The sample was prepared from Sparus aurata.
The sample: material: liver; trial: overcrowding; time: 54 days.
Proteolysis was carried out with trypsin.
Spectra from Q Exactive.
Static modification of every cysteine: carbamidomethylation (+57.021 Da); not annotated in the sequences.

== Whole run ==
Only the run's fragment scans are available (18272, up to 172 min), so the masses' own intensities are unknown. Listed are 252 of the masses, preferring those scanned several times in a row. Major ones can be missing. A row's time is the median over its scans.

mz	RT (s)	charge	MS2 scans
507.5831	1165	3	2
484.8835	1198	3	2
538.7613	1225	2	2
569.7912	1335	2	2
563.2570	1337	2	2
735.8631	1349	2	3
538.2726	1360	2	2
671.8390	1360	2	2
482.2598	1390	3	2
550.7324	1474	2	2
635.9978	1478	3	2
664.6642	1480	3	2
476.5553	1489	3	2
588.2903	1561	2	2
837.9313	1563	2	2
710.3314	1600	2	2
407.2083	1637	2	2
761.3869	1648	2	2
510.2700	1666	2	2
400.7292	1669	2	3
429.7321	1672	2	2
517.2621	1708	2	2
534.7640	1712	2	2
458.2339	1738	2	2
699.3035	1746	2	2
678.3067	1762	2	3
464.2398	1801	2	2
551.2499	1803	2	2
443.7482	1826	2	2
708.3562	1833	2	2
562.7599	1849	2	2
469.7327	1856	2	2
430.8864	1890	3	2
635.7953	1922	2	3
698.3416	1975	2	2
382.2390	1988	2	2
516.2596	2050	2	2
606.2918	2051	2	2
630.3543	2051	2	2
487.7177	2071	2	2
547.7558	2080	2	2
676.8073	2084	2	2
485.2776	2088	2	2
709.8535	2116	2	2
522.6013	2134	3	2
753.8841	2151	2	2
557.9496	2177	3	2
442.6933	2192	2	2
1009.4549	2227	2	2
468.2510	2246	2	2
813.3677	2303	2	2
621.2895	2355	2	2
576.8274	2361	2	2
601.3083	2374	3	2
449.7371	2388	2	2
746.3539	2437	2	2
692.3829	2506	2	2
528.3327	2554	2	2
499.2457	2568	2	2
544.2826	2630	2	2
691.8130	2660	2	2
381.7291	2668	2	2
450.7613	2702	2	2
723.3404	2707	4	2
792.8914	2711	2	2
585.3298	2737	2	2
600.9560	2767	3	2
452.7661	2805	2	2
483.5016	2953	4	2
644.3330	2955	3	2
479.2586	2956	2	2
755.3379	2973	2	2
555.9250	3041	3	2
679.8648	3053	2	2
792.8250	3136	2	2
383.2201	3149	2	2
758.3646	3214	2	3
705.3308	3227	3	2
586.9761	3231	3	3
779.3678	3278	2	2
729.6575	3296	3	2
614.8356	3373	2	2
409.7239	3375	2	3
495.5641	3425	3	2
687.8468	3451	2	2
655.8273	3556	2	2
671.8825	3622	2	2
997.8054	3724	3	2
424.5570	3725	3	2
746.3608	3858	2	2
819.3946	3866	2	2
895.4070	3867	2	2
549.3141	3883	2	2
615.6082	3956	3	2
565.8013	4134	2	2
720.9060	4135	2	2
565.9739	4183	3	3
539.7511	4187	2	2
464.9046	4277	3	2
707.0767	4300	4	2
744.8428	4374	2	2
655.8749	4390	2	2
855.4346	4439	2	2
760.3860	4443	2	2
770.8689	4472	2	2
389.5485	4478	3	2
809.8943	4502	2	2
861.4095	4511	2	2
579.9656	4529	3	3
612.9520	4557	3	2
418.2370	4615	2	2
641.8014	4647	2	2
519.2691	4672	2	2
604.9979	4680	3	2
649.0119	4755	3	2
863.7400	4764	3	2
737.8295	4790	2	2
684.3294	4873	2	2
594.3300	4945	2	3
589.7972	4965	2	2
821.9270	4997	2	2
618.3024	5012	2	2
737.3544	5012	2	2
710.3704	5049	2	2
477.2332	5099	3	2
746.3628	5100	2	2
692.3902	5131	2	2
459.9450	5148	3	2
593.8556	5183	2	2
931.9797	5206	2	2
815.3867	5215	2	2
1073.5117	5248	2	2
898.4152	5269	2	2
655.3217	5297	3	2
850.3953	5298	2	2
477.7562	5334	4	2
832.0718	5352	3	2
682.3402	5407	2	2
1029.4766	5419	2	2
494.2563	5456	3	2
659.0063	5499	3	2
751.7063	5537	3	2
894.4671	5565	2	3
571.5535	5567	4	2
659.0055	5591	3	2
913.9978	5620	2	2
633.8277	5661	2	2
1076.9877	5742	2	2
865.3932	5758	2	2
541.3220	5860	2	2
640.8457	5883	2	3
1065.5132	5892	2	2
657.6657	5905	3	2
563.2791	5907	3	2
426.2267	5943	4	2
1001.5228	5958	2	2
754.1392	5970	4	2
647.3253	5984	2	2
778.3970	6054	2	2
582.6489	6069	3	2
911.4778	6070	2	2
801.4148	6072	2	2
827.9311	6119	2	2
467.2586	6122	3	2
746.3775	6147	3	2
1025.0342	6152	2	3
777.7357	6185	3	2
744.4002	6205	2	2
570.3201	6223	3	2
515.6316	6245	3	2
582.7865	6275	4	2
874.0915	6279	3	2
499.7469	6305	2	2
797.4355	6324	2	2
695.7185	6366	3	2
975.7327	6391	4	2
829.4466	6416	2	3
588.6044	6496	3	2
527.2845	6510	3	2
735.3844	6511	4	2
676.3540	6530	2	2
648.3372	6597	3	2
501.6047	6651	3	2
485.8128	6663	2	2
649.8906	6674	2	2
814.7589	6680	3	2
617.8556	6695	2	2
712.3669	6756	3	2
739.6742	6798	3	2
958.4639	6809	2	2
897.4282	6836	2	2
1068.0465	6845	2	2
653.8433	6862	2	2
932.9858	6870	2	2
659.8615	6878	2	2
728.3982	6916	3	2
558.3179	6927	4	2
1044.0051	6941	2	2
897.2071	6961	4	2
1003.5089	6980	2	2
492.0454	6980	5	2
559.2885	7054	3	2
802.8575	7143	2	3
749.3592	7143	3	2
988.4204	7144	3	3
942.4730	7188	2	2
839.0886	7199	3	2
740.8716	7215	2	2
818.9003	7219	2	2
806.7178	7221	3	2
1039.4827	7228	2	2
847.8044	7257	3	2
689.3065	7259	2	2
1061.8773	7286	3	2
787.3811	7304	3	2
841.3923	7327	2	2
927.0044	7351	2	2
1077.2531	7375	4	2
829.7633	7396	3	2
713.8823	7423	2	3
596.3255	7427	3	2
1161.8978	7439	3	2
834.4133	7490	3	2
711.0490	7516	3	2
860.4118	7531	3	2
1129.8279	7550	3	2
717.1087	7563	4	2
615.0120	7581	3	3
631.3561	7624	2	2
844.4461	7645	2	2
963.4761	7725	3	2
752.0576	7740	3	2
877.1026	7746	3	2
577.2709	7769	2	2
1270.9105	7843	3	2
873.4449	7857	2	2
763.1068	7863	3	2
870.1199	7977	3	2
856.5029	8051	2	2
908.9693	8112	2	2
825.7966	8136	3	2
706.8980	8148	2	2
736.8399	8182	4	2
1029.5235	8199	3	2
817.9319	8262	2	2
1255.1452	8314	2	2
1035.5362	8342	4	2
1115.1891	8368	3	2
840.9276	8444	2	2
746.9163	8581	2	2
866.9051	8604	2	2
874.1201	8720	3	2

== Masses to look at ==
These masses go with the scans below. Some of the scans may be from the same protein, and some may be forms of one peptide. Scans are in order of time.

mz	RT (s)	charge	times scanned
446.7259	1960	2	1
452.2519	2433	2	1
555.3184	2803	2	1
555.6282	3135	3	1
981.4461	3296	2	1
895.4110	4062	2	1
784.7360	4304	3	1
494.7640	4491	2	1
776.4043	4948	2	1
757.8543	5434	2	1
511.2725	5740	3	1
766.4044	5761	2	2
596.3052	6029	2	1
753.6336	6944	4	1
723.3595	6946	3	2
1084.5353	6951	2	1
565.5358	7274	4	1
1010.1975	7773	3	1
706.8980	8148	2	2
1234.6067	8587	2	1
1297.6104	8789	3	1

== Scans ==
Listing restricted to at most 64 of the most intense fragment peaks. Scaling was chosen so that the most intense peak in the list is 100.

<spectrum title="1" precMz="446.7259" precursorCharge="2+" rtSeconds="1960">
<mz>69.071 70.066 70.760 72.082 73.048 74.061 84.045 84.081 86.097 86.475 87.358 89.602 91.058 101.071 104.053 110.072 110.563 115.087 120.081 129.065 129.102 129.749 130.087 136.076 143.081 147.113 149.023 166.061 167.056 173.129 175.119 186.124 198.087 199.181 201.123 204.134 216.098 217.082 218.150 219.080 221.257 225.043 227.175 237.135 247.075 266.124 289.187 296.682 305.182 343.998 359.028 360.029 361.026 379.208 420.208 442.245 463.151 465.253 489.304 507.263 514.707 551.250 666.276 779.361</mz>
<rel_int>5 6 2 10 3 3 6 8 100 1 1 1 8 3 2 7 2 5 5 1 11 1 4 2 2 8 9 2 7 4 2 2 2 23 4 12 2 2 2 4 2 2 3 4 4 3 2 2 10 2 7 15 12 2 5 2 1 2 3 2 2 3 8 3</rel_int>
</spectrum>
Ion assignments: 147.11 is y1 +K; 204.13 is y2 +G; 305.18 is y3 +T; 420.21 is y4 +D; 551.25 is y5 +M; 666.28 is y6 +D; 779.36 is y7 +I; 227.18 is b2 +II; 129.10 is y1-H2O; 130.09 is y1-NH3; 186.12 is y2-H2O; 199.18 is a2; 217.08 is internal DT; 219.08 is internal DM-CO; 247.08 is internal DM; 463.15 is internal DMDT; 74.06 is imm. T; 84.08 is imm. K-NH3; 86.10 is imm. L/I; 104.05 is imm. M
Best hit: IIDMDTGK
Assignment confidence: 99%
Protein: Protein disulfide-isomerase (LOC115582785, A0A671XF97)

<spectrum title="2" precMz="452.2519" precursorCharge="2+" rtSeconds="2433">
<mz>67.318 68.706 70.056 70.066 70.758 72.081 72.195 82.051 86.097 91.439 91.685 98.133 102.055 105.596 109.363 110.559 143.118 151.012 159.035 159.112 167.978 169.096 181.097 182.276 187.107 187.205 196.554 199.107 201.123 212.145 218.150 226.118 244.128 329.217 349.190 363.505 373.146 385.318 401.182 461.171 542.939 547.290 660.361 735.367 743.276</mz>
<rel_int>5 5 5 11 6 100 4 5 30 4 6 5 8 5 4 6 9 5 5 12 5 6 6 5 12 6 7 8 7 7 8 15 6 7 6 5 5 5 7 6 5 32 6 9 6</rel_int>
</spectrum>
Ion assignments: 218.15 is y2 +AK; 349.19 is y3 +M; 547.29 is y5 +PT; 187.11 is b2 +VS; 244.13 is b3 +G; 201.12 is y2-NH3; 169.10 is b2-H2O; 226.12 is b3-H2O; 159.11 is a2; 181.10 is internal PT-H2O; 199.11 is internal PT; 401.18 is internal PTMA; 70.07 is imm. P; 72.08 is imm. V; 86.10 is imm. L/I
Best hit: VSGIPTMAK
Assignment confidence: 99%
Protein: Agmatinase (putative) (AGMAT, A0A671TGI2)

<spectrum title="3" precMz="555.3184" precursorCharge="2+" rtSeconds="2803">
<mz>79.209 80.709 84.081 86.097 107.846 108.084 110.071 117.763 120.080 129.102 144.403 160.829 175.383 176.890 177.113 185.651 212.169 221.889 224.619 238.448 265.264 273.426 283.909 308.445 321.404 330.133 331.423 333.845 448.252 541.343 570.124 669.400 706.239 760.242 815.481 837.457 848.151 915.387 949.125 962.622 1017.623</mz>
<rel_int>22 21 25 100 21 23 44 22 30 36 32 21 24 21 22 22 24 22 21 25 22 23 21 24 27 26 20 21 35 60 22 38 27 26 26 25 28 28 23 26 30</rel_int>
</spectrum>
Ion assignments: 541.34 is y5; 669.40 is y6 +Q; 448.25 is y8²⁺ +PE; 86.10 is imm. L/I
Best hit: LTPEQPVGLR
Assignment confidence: 90%
Protein: Glutamine--tRNA ligase (QARS1, A0A671WX03)

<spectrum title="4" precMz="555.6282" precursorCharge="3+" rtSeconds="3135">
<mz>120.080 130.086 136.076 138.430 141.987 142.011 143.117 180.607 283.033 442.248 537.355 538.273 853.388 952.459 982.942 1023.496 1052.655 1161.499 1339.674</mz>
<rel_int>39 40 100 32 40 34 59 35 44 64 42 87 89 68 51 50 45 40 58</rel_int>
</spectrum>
Ion assignments: 538.27 is y4; 853.39 is y7 +SNN; 952.46 is y8 +V; 1023.50 is y9 +A
Best hit: TTGLVGLAVSNNPHER
Assignment confidence: 90%
Protein: NADH dehydrogenase [ubiquinone] 1 alpha subcomplex subunit 5 (NDUFA5, A0A0F6MX66)

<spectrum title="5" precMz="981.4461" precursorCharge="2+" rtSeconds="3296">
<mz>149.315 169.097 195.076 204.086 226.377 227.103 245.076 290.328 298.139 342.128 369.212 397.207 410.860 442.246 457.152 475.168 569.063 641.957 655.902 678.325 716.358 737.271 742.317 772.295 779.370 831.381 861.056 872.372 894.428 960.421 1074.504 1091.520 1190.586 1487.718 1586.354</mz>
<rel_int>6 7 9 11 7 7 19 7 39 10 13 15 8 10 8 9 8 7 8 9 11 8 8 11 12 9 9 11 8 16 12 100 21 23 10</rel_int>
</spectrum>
Ion assignments: 678.33 is y6; 779.37 is y7 +T; 1091.52 is y10 +PTN; 1190.59 is y11 +V; 1487.72 is y14 +PAE; 475.17 is b4; 772.30 is b7 +PAE; 1074.50 is y10-NH3; 457.15 is b4-H2O; 169.10 is internal PA; 227.10 is internal EP; 245.08 is internal DE; 298.14 is internal EPA; 342.13 is internal DEP; 397.21 is internal PAEV
Best hit: ETDEPAEVPTNTSSKDEL
Assignment confidence: 90%
Protein: Protein disulfide-isomerase (LOC115582785, A0A671XF97)

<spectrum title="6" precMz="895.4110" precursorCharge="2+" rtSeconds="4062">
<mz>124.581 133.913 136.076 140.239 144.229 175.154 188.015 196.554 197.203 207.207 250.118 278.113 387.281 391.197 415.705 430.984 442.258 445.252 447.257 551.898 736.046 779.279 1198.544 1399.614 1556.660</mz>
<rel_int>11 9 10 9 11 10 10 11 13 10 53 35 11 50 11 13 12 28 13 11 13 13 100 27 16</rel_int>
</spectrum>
Ion assignments: 445.25 is y4; 1198.54 is y10; 1399.61 is y12 +SN; 278.11 is b2 +NY; 391.20 is b3 +L; 250.12 is a2; 136.08 is imm. Y
Best hit: NYLSNPSYNYEGVNR
Assignment confidence: 90%
Protein: Cytoplasmic dynein 1 heavy chain 1 (DYNC1H1, A0A671V6I0)

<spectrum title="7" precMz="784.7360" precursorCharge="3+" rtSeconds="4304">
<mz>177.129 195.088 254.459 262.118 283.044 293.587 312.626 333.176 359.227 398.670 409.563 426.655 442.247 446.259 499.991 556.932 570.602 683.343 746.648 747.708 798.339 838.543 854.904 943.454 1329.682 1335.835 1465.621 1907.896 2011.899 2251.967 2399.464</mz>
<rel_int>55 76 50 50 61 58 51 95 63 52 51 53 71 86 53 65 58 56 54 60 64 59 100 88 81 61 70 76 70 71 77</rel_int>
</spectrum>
Ion assignments: 333.18 is y3 +GEK; 446.26 is y4 +L; 195.09 is b2 +HG; 854.90 is b17²⁺
Best hit: HGPVGLVHVDAHADTSDVVLGEK
Assignment confidence: 60%
Protein: Agmatinase (putative) (AGMAT, A0A671TGI2), if the peptide is right

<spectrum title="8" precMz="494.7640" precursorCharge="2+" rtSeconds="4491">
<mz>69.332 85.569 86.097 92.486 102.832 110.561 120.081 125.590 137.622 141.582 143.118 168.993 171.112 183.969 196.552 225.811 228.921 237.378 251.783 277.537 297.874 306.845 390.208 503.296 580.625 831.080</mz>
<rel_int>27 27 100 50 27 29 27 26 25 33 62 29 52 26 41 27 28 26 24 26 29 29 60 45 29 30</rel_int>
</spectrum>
Ion assignments: 390.21 is y4; 503.30 is y5 +I; 171.11 is b2 +GL; 143.12 is a2; 86.10 is imm. L/I
Best hit: GLEWIGSAR
Assignment confidence: 90%
Protein: Ig-like domain-containing protein (A0A671WRI4)

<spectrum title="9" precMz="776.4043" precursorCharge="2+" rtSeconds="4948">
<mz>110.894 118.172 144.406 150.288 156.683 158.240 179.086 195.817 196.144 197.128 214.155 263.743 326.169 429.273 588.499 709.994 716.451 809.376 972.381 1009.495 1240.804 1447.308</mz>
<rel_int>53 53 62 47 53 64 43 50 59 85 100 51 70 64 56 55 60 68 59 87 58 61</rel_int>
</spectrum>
Ion assignments: 809.38 is y8; 1009.50 is y10 +SI; 326.17 is b3-NH3; 214.16 is a2
Best hit: QITSISIGSAEGFNK
Assignment confidence: 60%
Protein: Cytoplasmic dynein 1 heavy chain 1 (DYNC1H1, A0A671V6I0), if the peptide is right

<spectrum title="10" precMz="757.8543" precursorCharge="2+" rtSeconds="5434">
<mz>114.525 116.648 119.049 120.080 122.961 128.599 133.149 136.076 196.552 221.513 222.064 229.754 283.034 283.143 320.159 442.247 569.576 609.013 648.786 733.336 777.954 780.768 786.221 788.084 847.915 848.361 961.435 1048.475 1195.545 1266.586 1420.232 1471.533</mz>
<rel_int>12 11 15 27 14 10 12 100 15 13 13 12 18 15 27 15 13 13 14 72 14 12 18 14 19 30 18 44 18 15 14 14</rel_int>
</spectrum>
Ion assignments: 733.34 is y7; 848.36 is y8 +D; 1048.48 is y10 +SL; 1195.55 is y11 +F; 320.16 is b3 +VGY; 120.08 is imm. F; 136.08 is imm. Y
Best hit: VGYFSLDPDSTADK
Assignment confidence: 90%
Protein: Glutamine--tRNA ligase (QARS1, A0A671WX03)

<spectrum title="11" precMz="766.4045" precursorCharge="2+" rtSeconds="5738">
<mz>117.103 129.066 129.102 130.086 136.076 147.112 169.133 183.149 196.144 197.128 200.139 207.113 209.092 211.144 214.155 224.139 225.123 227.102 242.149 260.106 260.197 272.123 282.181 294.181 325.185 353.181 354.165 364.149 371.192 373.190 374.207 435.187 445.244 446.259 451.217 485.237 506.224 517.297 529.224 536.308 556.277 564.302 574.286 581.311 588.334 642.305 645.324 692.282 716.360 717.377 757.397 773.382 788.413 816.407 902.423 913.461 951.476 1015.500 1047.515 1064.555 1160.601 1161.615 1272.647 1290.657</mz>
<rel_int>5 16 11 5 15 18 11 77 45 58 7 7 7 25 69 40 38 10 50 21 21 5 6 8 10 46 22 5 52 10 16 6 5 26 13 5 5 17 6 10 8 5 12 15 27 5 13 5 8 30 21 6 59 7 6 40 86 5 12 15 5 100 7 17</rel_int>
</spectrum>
Ion assignments: 147.11 is y1 +K; 260.20 is y2 +L; 446.26 is y4 +GE; 517.30 is y5 +A; 588.33 is y6 +A; 717.38 is y7 +E; 788.41 is y8 +A; 951.48 is y9 +Y; 1064.56 is y10 +I; 1161.62 is y11 +P; 581.31 is y11²⁺; 1290.66 is y12 +E; 242.15 is b2 +QL; 371.19 is b3 +E; 1015.50 is b9; 129.10 is y1-H2O; 130.09 is y1-NH3; 1272.65 is y12-H2O; 224.14 is b2-H2O; 225.12 is b2-NH3; 353.18 is b3-H2O; 354.17 is b3-NH3; 451.22 is b4-NH3; 564.30 is b5-NH3; 214.16 is a2; 757.40 is p-H2O²⁺; 129.07 is internal AG; 183.15 is internal PI-CO; 209.09 is internal EP-H2O; 211.14 is internal PI; 227.10 is internal EP; 272.12 is internal AEA; 364.15 is internal YAE; 374.21 is internal PIY; 435.19 is internal YAEA; 445.24 is internal PIYA; 574.29 is internal PIYAE; 645.32 is internal PIYAEA; 136.08 is imm. Y
Best hit: QLEPIYAEAAGELK
Assignment confidence: 99%
Protein: Protein disulfide-isomerase (LOC115582785, A0A671XF97)

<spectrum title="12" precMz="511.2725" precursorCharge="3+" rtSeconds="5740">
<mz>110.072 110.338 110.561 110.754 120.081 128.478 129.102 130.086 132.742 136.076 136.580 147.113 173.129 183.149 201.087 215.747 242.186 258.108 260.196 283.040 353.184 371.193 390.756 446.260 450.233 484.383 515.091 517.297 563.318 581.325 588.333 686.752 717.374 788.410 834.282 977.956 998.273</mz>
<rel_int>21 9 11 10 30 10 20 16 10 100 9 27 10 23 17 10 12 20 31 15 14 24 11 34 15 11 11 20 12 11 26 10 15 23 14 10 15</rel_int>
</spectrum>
The same neutral mass as scan 11, at another charge and at about the same time. Recurring here: that scan's b3, y1, y2, y4, y5, y6, y7 and y8.
Ion assignments: 147.11 is y1 +K; 260.20 is y2 +L; 446.26 is y4 +GE; 517.30 is y5 +A; 588.33 is y6 +A; 717.37 is y7 +E; 788.41 is y8 +A; 371.19 is b3 +QLE; 581.33 is b5 +PI; 129.10 is y1-H2O; 130.09 is y1-NH3; 242.19 is y2-H2O; 353.18 is b3-H2O; 450.23 is b4-H2O; 563.32 is b5-H2O; 201.09 is internal AE; 258.11 is internal AGE; 136.08 is imm. Y
Best hit: QLEPIYAEAAGELK
Assignment confidence: 99%
Protein: Protein disulfide-isomerase (LOC115582785, A0A671XF97)

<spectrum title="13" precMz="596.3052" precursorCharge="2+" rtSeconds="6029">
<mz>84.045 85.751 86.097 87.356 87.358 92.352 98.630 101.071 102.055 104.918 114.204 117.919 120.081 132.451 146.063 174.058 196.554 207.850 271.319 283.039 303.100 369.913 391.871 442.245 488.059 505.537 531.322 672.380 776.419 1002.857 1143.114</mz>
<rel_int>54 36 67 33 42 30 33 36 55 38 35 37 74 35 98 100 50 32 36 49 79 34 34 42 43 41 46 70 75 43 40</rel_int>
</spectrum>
Ion assignments: 531.32 is y5; 776.42 is y8 +GST; 174.06 is b1 +(ac)-M; 303.10 is b2 +E; 146.06 is a1; 84.05 is imm. E-H2O; 86.10 is imm. L/I; 102.06 is imm. E
Best hit: (ac)-MELGSTVSAVR
Assignment confidence: 90%
Protein: allantoinase (zgc:103559, A0A671VRV0)

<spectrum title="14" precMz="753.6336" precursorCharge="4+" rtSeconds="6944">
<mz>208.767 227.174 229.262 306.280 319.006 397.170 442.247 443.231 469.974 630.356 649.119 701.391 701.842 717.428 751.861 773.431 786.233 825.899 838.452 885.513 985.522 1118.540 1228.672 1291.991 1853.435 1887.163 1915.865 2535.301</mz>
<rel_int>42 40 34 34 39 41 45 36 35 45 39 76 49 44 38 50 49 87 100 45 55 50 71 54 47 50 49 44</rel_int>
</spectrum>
Ion assignments: 630.36 is y5; 701.39 is y6 +A; 838.45 is y7 +H; 985.52 is y8 +F; 751.86 is y13²⁺; 227.17 is b2 +LL; 1118.54 is b11-H2O
Best hit: LLASHPEADTTIIFTTGEEFHANEIVR
Assignment confidence: 60%
Protein: Translocon-associated protein subunit alpha (LOC115583375, A0A671U6G3), if the peptide is right

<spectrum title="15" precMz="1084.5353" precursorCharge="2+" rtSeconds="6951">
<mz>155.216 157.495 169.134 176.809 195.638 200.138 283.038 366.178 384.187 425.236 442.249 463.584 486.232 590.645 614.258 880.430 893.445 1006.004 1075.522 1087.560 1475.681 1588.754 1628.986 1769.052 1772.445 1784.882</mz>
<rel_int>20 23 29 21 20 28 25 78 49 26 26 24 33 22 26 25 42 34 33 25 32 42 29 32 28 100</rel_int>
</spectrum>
Ion assignments: 486.23 is y4; 1087.56 is y10; 1475.68 is y14; 1588.75 is y15 +L; 1784.88 is y17 +PV; 384.19 is b5; 366.18 is b5-H2O; 1075.52 is p-H2O²⁺
Best hit: TGPGAPVLDSADAAAQFIDSHK
Assignment confidence: 60%
Protein: Protein disulfide-isomerase (LOC115582785, A0A671XF97), if the peptide is right

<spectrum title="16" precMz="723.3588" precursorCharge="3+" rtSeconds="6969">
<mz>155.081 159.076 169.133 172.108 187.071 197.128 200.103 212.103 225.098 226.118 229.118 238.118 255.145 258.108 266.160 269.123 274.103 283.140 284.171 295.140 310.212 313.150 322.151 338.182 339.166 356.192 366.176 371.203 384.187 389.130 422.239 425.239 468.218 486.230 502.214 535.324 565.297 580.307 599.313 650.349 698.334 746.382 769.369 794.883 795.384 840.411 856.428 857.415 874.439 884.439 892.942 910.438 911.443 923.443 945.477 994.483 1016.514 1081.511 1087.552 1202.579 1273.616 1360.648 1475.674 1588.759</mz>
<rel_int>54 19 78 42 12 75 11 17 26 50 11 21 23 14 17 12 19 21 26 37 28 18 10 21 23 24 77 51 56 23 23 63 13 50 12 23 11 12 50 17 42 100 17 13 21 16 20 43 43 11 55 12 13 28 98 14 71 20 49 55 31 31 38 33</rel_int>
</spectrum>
Ion assignments: 284.17 is y2 +HK; 371.20 is y3 +S; 486.23 is y4 +D; 599.31 is y5 +I; 746.38 is y6 +F; 874.44 is y7 +Q; 945.48 is y8 +A; 1016.51 is y9 +A; 1087.55 is y10 +A; 1202.58 is y11 +D; 1273.62 is y12 +A; 1360.65 is y13 +S; 1475.67 is y14 +D; 1588.76 is y15 +L; 794.88 is y15²⁺; 892.94 is y17²⁺ +PV; 159.08 is b2 +TG; 313.15 is b4 +PG; 384.19 is b5 +A; 580.31 is b7 +PV; 1081.51 is b12; 266.16 is y2-H2O; 468.22 is y4-H2O; 856.43 is y7-H2O; 857.42 is y7-NH3; 238.12 is b3-H2O; 295.14 is b4-H2O; 366.18 is b5-H2O; 356.19 is a5; 155.08 is internal GP; 169.13 is internal PV-CO; 172.11 is internal AQ-CO; 187.07 is internal AD; 197.13 is internal PV; 200.10 is internal AQ; 212.10 is internal GPG; 225.10 is internal SH; 226.12 is internal PGA; 229.12 is internal LD; 258.11 is internal ADA; 274.10 is internal DSA; 283.14 is internal GPGA; 310.21 is internal PVL; 389.13 is internal DSAD; 422.24 is internal PGAPV; 425.24 is internal PVLD; 535.32 is internal PGAPVL; 795.38 is y15²⁺ isotope
Best hit: TGPGAPVLDSADAAAQFIDSHK
Assignment confidence: 99%
Protein: Protein disulfide-isomerase (LOC115582785, A0A671XF97)

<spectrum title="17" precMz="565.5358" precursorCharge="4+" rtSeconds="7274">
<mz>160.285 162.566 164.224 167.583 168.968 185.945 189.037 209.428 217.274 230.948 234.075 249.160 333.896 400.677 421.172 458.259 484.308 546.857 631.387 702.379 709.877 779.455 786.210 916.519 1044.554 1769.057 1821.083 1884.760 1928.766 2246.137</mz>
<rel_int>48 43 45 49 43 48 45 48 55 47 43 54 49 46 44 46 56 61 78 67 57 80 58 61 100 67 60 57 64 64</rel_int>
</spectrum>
Ion assignments: 631.39 is y6; 458.26 is y8²⁺ +HF; 1044.55 is y9 +E; 709.88 is y12²⁺ +QFV; 249.16 is a2
Best hit: LYGEQSYQFVEHFLGGTRK
Assignment confidence: 60%
Protein: Leukocyte elastase inhibitor (LOC115569725, A0A671Z3L5), if the peptide is right

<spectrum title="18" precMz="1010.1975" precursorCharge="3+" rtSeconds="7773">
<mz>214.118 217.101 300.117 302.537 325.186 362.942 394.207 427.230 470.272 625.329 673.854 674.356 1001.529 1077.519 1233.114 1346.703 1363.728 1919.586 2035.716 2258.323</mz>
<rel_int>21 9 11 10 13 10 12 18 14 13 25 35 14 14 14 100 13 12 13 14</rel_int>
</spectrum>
Ion assignments: 625.33 is y11²⁺; 1346.70 is y12 +P; 673.85 is y12²⁺; 1001.53 is y18²⁺; 214.12 is b3 +AAA; 325.19 is internal PLN; 674.36 is y12²⁺ isotope
Best hit: AAAAGGVTTIVDMPLNSIPPTTTLGNFRDK
Assignment confidence: 60%
Protein: allantoinase (zgc:103559, A0A671VRV0), if the peptide is right

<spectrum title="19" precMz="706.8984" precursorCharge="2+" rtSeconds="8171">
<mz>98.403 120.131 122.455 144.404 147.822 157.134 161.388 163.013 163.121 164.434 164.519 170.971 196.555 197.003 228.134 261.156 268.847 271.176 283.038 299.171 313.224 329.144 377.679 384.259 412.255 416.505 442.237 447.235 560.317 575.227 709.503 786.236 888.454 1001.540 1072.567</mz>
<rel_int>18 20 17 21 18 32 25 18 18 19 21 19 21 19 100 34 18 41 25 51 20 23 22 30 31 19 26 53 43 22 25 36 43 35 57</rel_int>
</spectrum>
Ion assignments: 261.16 is y3 +GGK; 447.24 is y4 +W; 560.32 is y5 +L; 888.45 is y8 +DNV; 1001.54 is y9 +I; 1072.57 is y10 +A; 228.13 is b3 +GGL; 412.26 is b5 +IA; 384.26 is a5; 329.14 is internal DNV
Best hit: GGLIAIDNVLWGGK
Assignment confidence: 99%
Protein: Catechol-O-methyltransferase domain containing 1 (COMTD1, A0A671WL19)

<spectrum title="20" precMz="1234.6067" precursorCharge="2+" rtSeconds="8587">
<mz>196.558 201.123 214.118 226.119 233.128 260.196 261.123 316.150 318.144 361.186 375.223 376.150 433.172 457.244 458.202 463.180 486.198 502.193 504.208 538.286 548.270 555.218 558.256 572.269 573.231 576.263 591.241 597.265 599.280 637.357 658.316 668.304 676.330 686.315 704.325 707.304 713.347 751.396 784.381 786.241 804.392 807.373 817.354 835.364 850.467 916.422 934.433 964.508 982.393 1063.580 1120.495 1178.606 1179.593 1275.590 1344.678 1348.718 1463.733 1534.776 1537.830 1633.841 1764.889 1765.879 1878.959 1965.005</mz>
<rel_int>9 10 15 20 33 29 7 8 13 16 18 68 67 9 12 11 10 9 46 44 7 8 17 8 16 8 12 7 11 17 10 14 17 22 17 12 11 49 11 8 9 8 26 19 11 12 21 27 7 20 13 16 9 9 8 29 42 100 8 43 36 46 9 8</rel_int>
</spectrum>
Ion assignments: 260.20 is y2 +LK; 375.22 is y3 +D; 538.29 is y4 +Y; 637.36 is y5 +V; 751.40 is y6 +N; 850.47 is y7 +V; 964.51 is y8 +N; 1063.58 is y9 +V; 1178.61 is y10 +D; 1348.72 is y12 +IG; 1463.73 is y13 +D; 1534.78 is y14 +A; 1633.84 is y15 +V; 1764.89 is y16 +M; 1965.01 is y18 +SI; 226.12 is b3 +AGP; 504.21 is b5 +YD; 591.24 is b6 +S; 704.33 is b7 +I; 835.36 is b8 +M; 934.43 is b9 +V; 1120.50 is b11 +AD; 486.20 is b5-H2O; 573.23 is b6-H2O; 686.32 is b7-H2O; 817.35 is b8-H2O; 916.42 is b9-H2O; 676.33 is a7; 807.37 is a8; 201.12 is internal SI; 214.12 is internal VN; 233.13 is internal PY-CO; 261.12 is internal PY; 316.15 is internal DSI; 318.14 is internal GPY; 376.15 is internal PYD; 433.17 is internal GPYD; 463.18 is internal PYDS; 576.26 is internal PYDSI; 707.30 is internal PYDSIM; 1765.88 is y16 isotope
Best hit: AGPYDSIMVADIGDVNVNVYDLK
Assignment confidence: 99%
Protein: Agmatinase (putative) (AGMAT, A0A671TGI2)

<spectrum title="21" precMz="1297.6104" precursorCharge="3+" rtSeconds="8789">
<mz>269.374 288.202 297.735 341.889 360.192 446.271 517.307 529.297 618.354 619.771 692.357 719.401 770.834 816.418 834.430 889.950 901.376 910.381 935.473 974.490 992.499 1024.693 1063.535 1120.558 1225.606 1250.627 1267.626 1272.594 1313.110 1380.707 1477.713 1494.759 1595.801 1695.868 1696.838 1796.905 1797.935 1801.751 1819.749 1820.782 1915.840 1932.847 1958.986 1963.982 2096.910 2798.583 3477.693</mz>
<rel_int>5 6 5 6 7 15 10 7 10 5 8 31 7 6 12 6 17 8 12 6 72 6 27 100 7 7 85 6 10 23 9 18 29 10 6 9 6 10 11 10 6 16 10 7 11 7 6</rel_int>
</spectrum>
Ion assignments: 288.20 is y2 +LR; 446.27 is y4 +GT; 517.31 is y5 +A; 618.35 is y6 +T; 719.40 is y7 +T; 834.43 is y8 +D; 935.47 is y9 +T; 992.50 is y10 +G; 1063.54 is y11 +A; 1120.56 is y12 +G; 1267.63 is y13 +F; 1380.71 is y14 +L; 1494.76 is y15 +N; 1595.80 is y16 +T; 1958.99 is y19 +YTV; 1819.75 is b16; 910.38 is b16²⁺; 1932.85 is b17 +I; 816.42 is y8-H2O; 974.49 is y10-H2O; 1477.71 is y15-NH3; 889.95 is y18-NH3²⁺; 1801.75 is b16-H2O; 901.38 is b16-H2O²⁺
Best hit: EEESSVTDSHFNETNLIYTVTNLFGAGTDTTAGTLR
Assignment confidence: 90%
Protein: Cytochrome P450 2K1-like (LOC115574775, A0A671YLX0)

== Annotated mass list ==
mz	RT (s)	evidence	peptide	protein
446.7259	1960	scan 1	IIDMDTGK	Protein disulfide-isomerase (A0A671XF97)
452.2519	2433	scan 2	VSGIPTMAK	AGMAT
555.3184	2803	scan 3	LTPEQPVGLR	QARS1
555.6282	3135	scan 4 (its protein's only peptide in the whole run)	TTGLVGLAVSNNPHER	NDUFA5 (rests on one peptide)
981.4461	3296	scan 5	ETDEPAEVPTNTSSKDEL	Protein disulfide-isomerase (A0A671XF97)
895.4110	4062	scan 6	NYLSNPSYNYEGVNR	DYNC1H1
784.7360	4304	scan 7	HGPVGLVHVDAHADTSDVVLGEK (uncertain)	AGMAT, if the peptide is right
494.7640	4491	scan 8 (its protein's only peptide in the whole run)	GLEWIGSAR	Ig-like domain-containing protein (A0A671WRI4) (rests on one peptide)
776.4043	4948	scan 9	QITSISIGSAEGFNK (uncertain)	DYNC1H1, if the peptide is right
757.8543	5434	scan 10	VGYFSLDPDSTADK	QARS1
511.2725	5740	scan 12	QLEPIYAEAAGELK	Protein disulfide-isomerase (A0A671XF97)
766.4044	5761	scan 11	QLEPIYAEAAGELK	Protein disulfide-isomerase (A0A671XF97)
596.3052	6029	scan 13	(ac)-MELGSTVSAVR	allantoinase (A0A671VRV0)
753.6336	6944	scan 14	LLASHPEADTTIIFTTGEEFHANEIVR (uncertain)	Translocon-associated protein subunit alpha (A0A671U6G3), if the peptide is right
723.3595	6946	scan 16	TGPGAPVLDSADAAAQFIDSHK	Protein disulfide-isomerase (A0A671XF97)
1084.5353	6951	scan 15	TGPGAPVLDSADAAAQFIDSHK (uncertain)	Protein disulfide-isomerase (A0A671XF97), if the peptide is right
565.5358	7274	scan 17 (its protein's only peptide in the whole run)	LYGEQSYQFVEHFLGGTRK (uncertain)	Leukocyte elastase inhibitor (A0A671Z3L5), if the peptide is right (rests on one peptide)
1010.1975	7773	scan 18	AAAAGGVTTIVDMPLNSIPPTTTLGNFRDK (uncertain)	allantoinase (A0A671VRV0), if the peptide is right
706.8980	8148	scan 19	GGLIAIDNVLWGGK	COMTD1
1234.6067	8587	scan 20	AGPYDSIMVADIGDVNVNVYDLK	AGMAT
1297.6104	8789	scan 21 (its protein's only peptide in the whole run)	EEESSVTDSHFNETNLIYTVTNLFGAGTDTTAGTLR	Cytochrome P450 2K1-like (A0A671YLX0) (rests on one peptide)

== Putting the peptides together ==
- Scans 1, 5, 11, 12 and 16: 4 peptides of Protein disulfide-isomerase (LOC115582785, A0A671XF97). These scans cover residues 105-118, 180-201, 366-373 and 569-586 of its 586 residues. Scan 15 may belong here too.
- Scans 2 and 20: 2 peptides of Agmatinase (putative) (AGMAT, A0A671TGI2). These scans cover residues 59-67 and 119-141 of its 358 residues. Scan 7 may belong here too.
- Scans 3 and 10: 2 peptides of Glutamine--tRNA ligase (QARS1, A0A671WX03). These scans cover residues 629-638 and 745-758 of its 774 residues.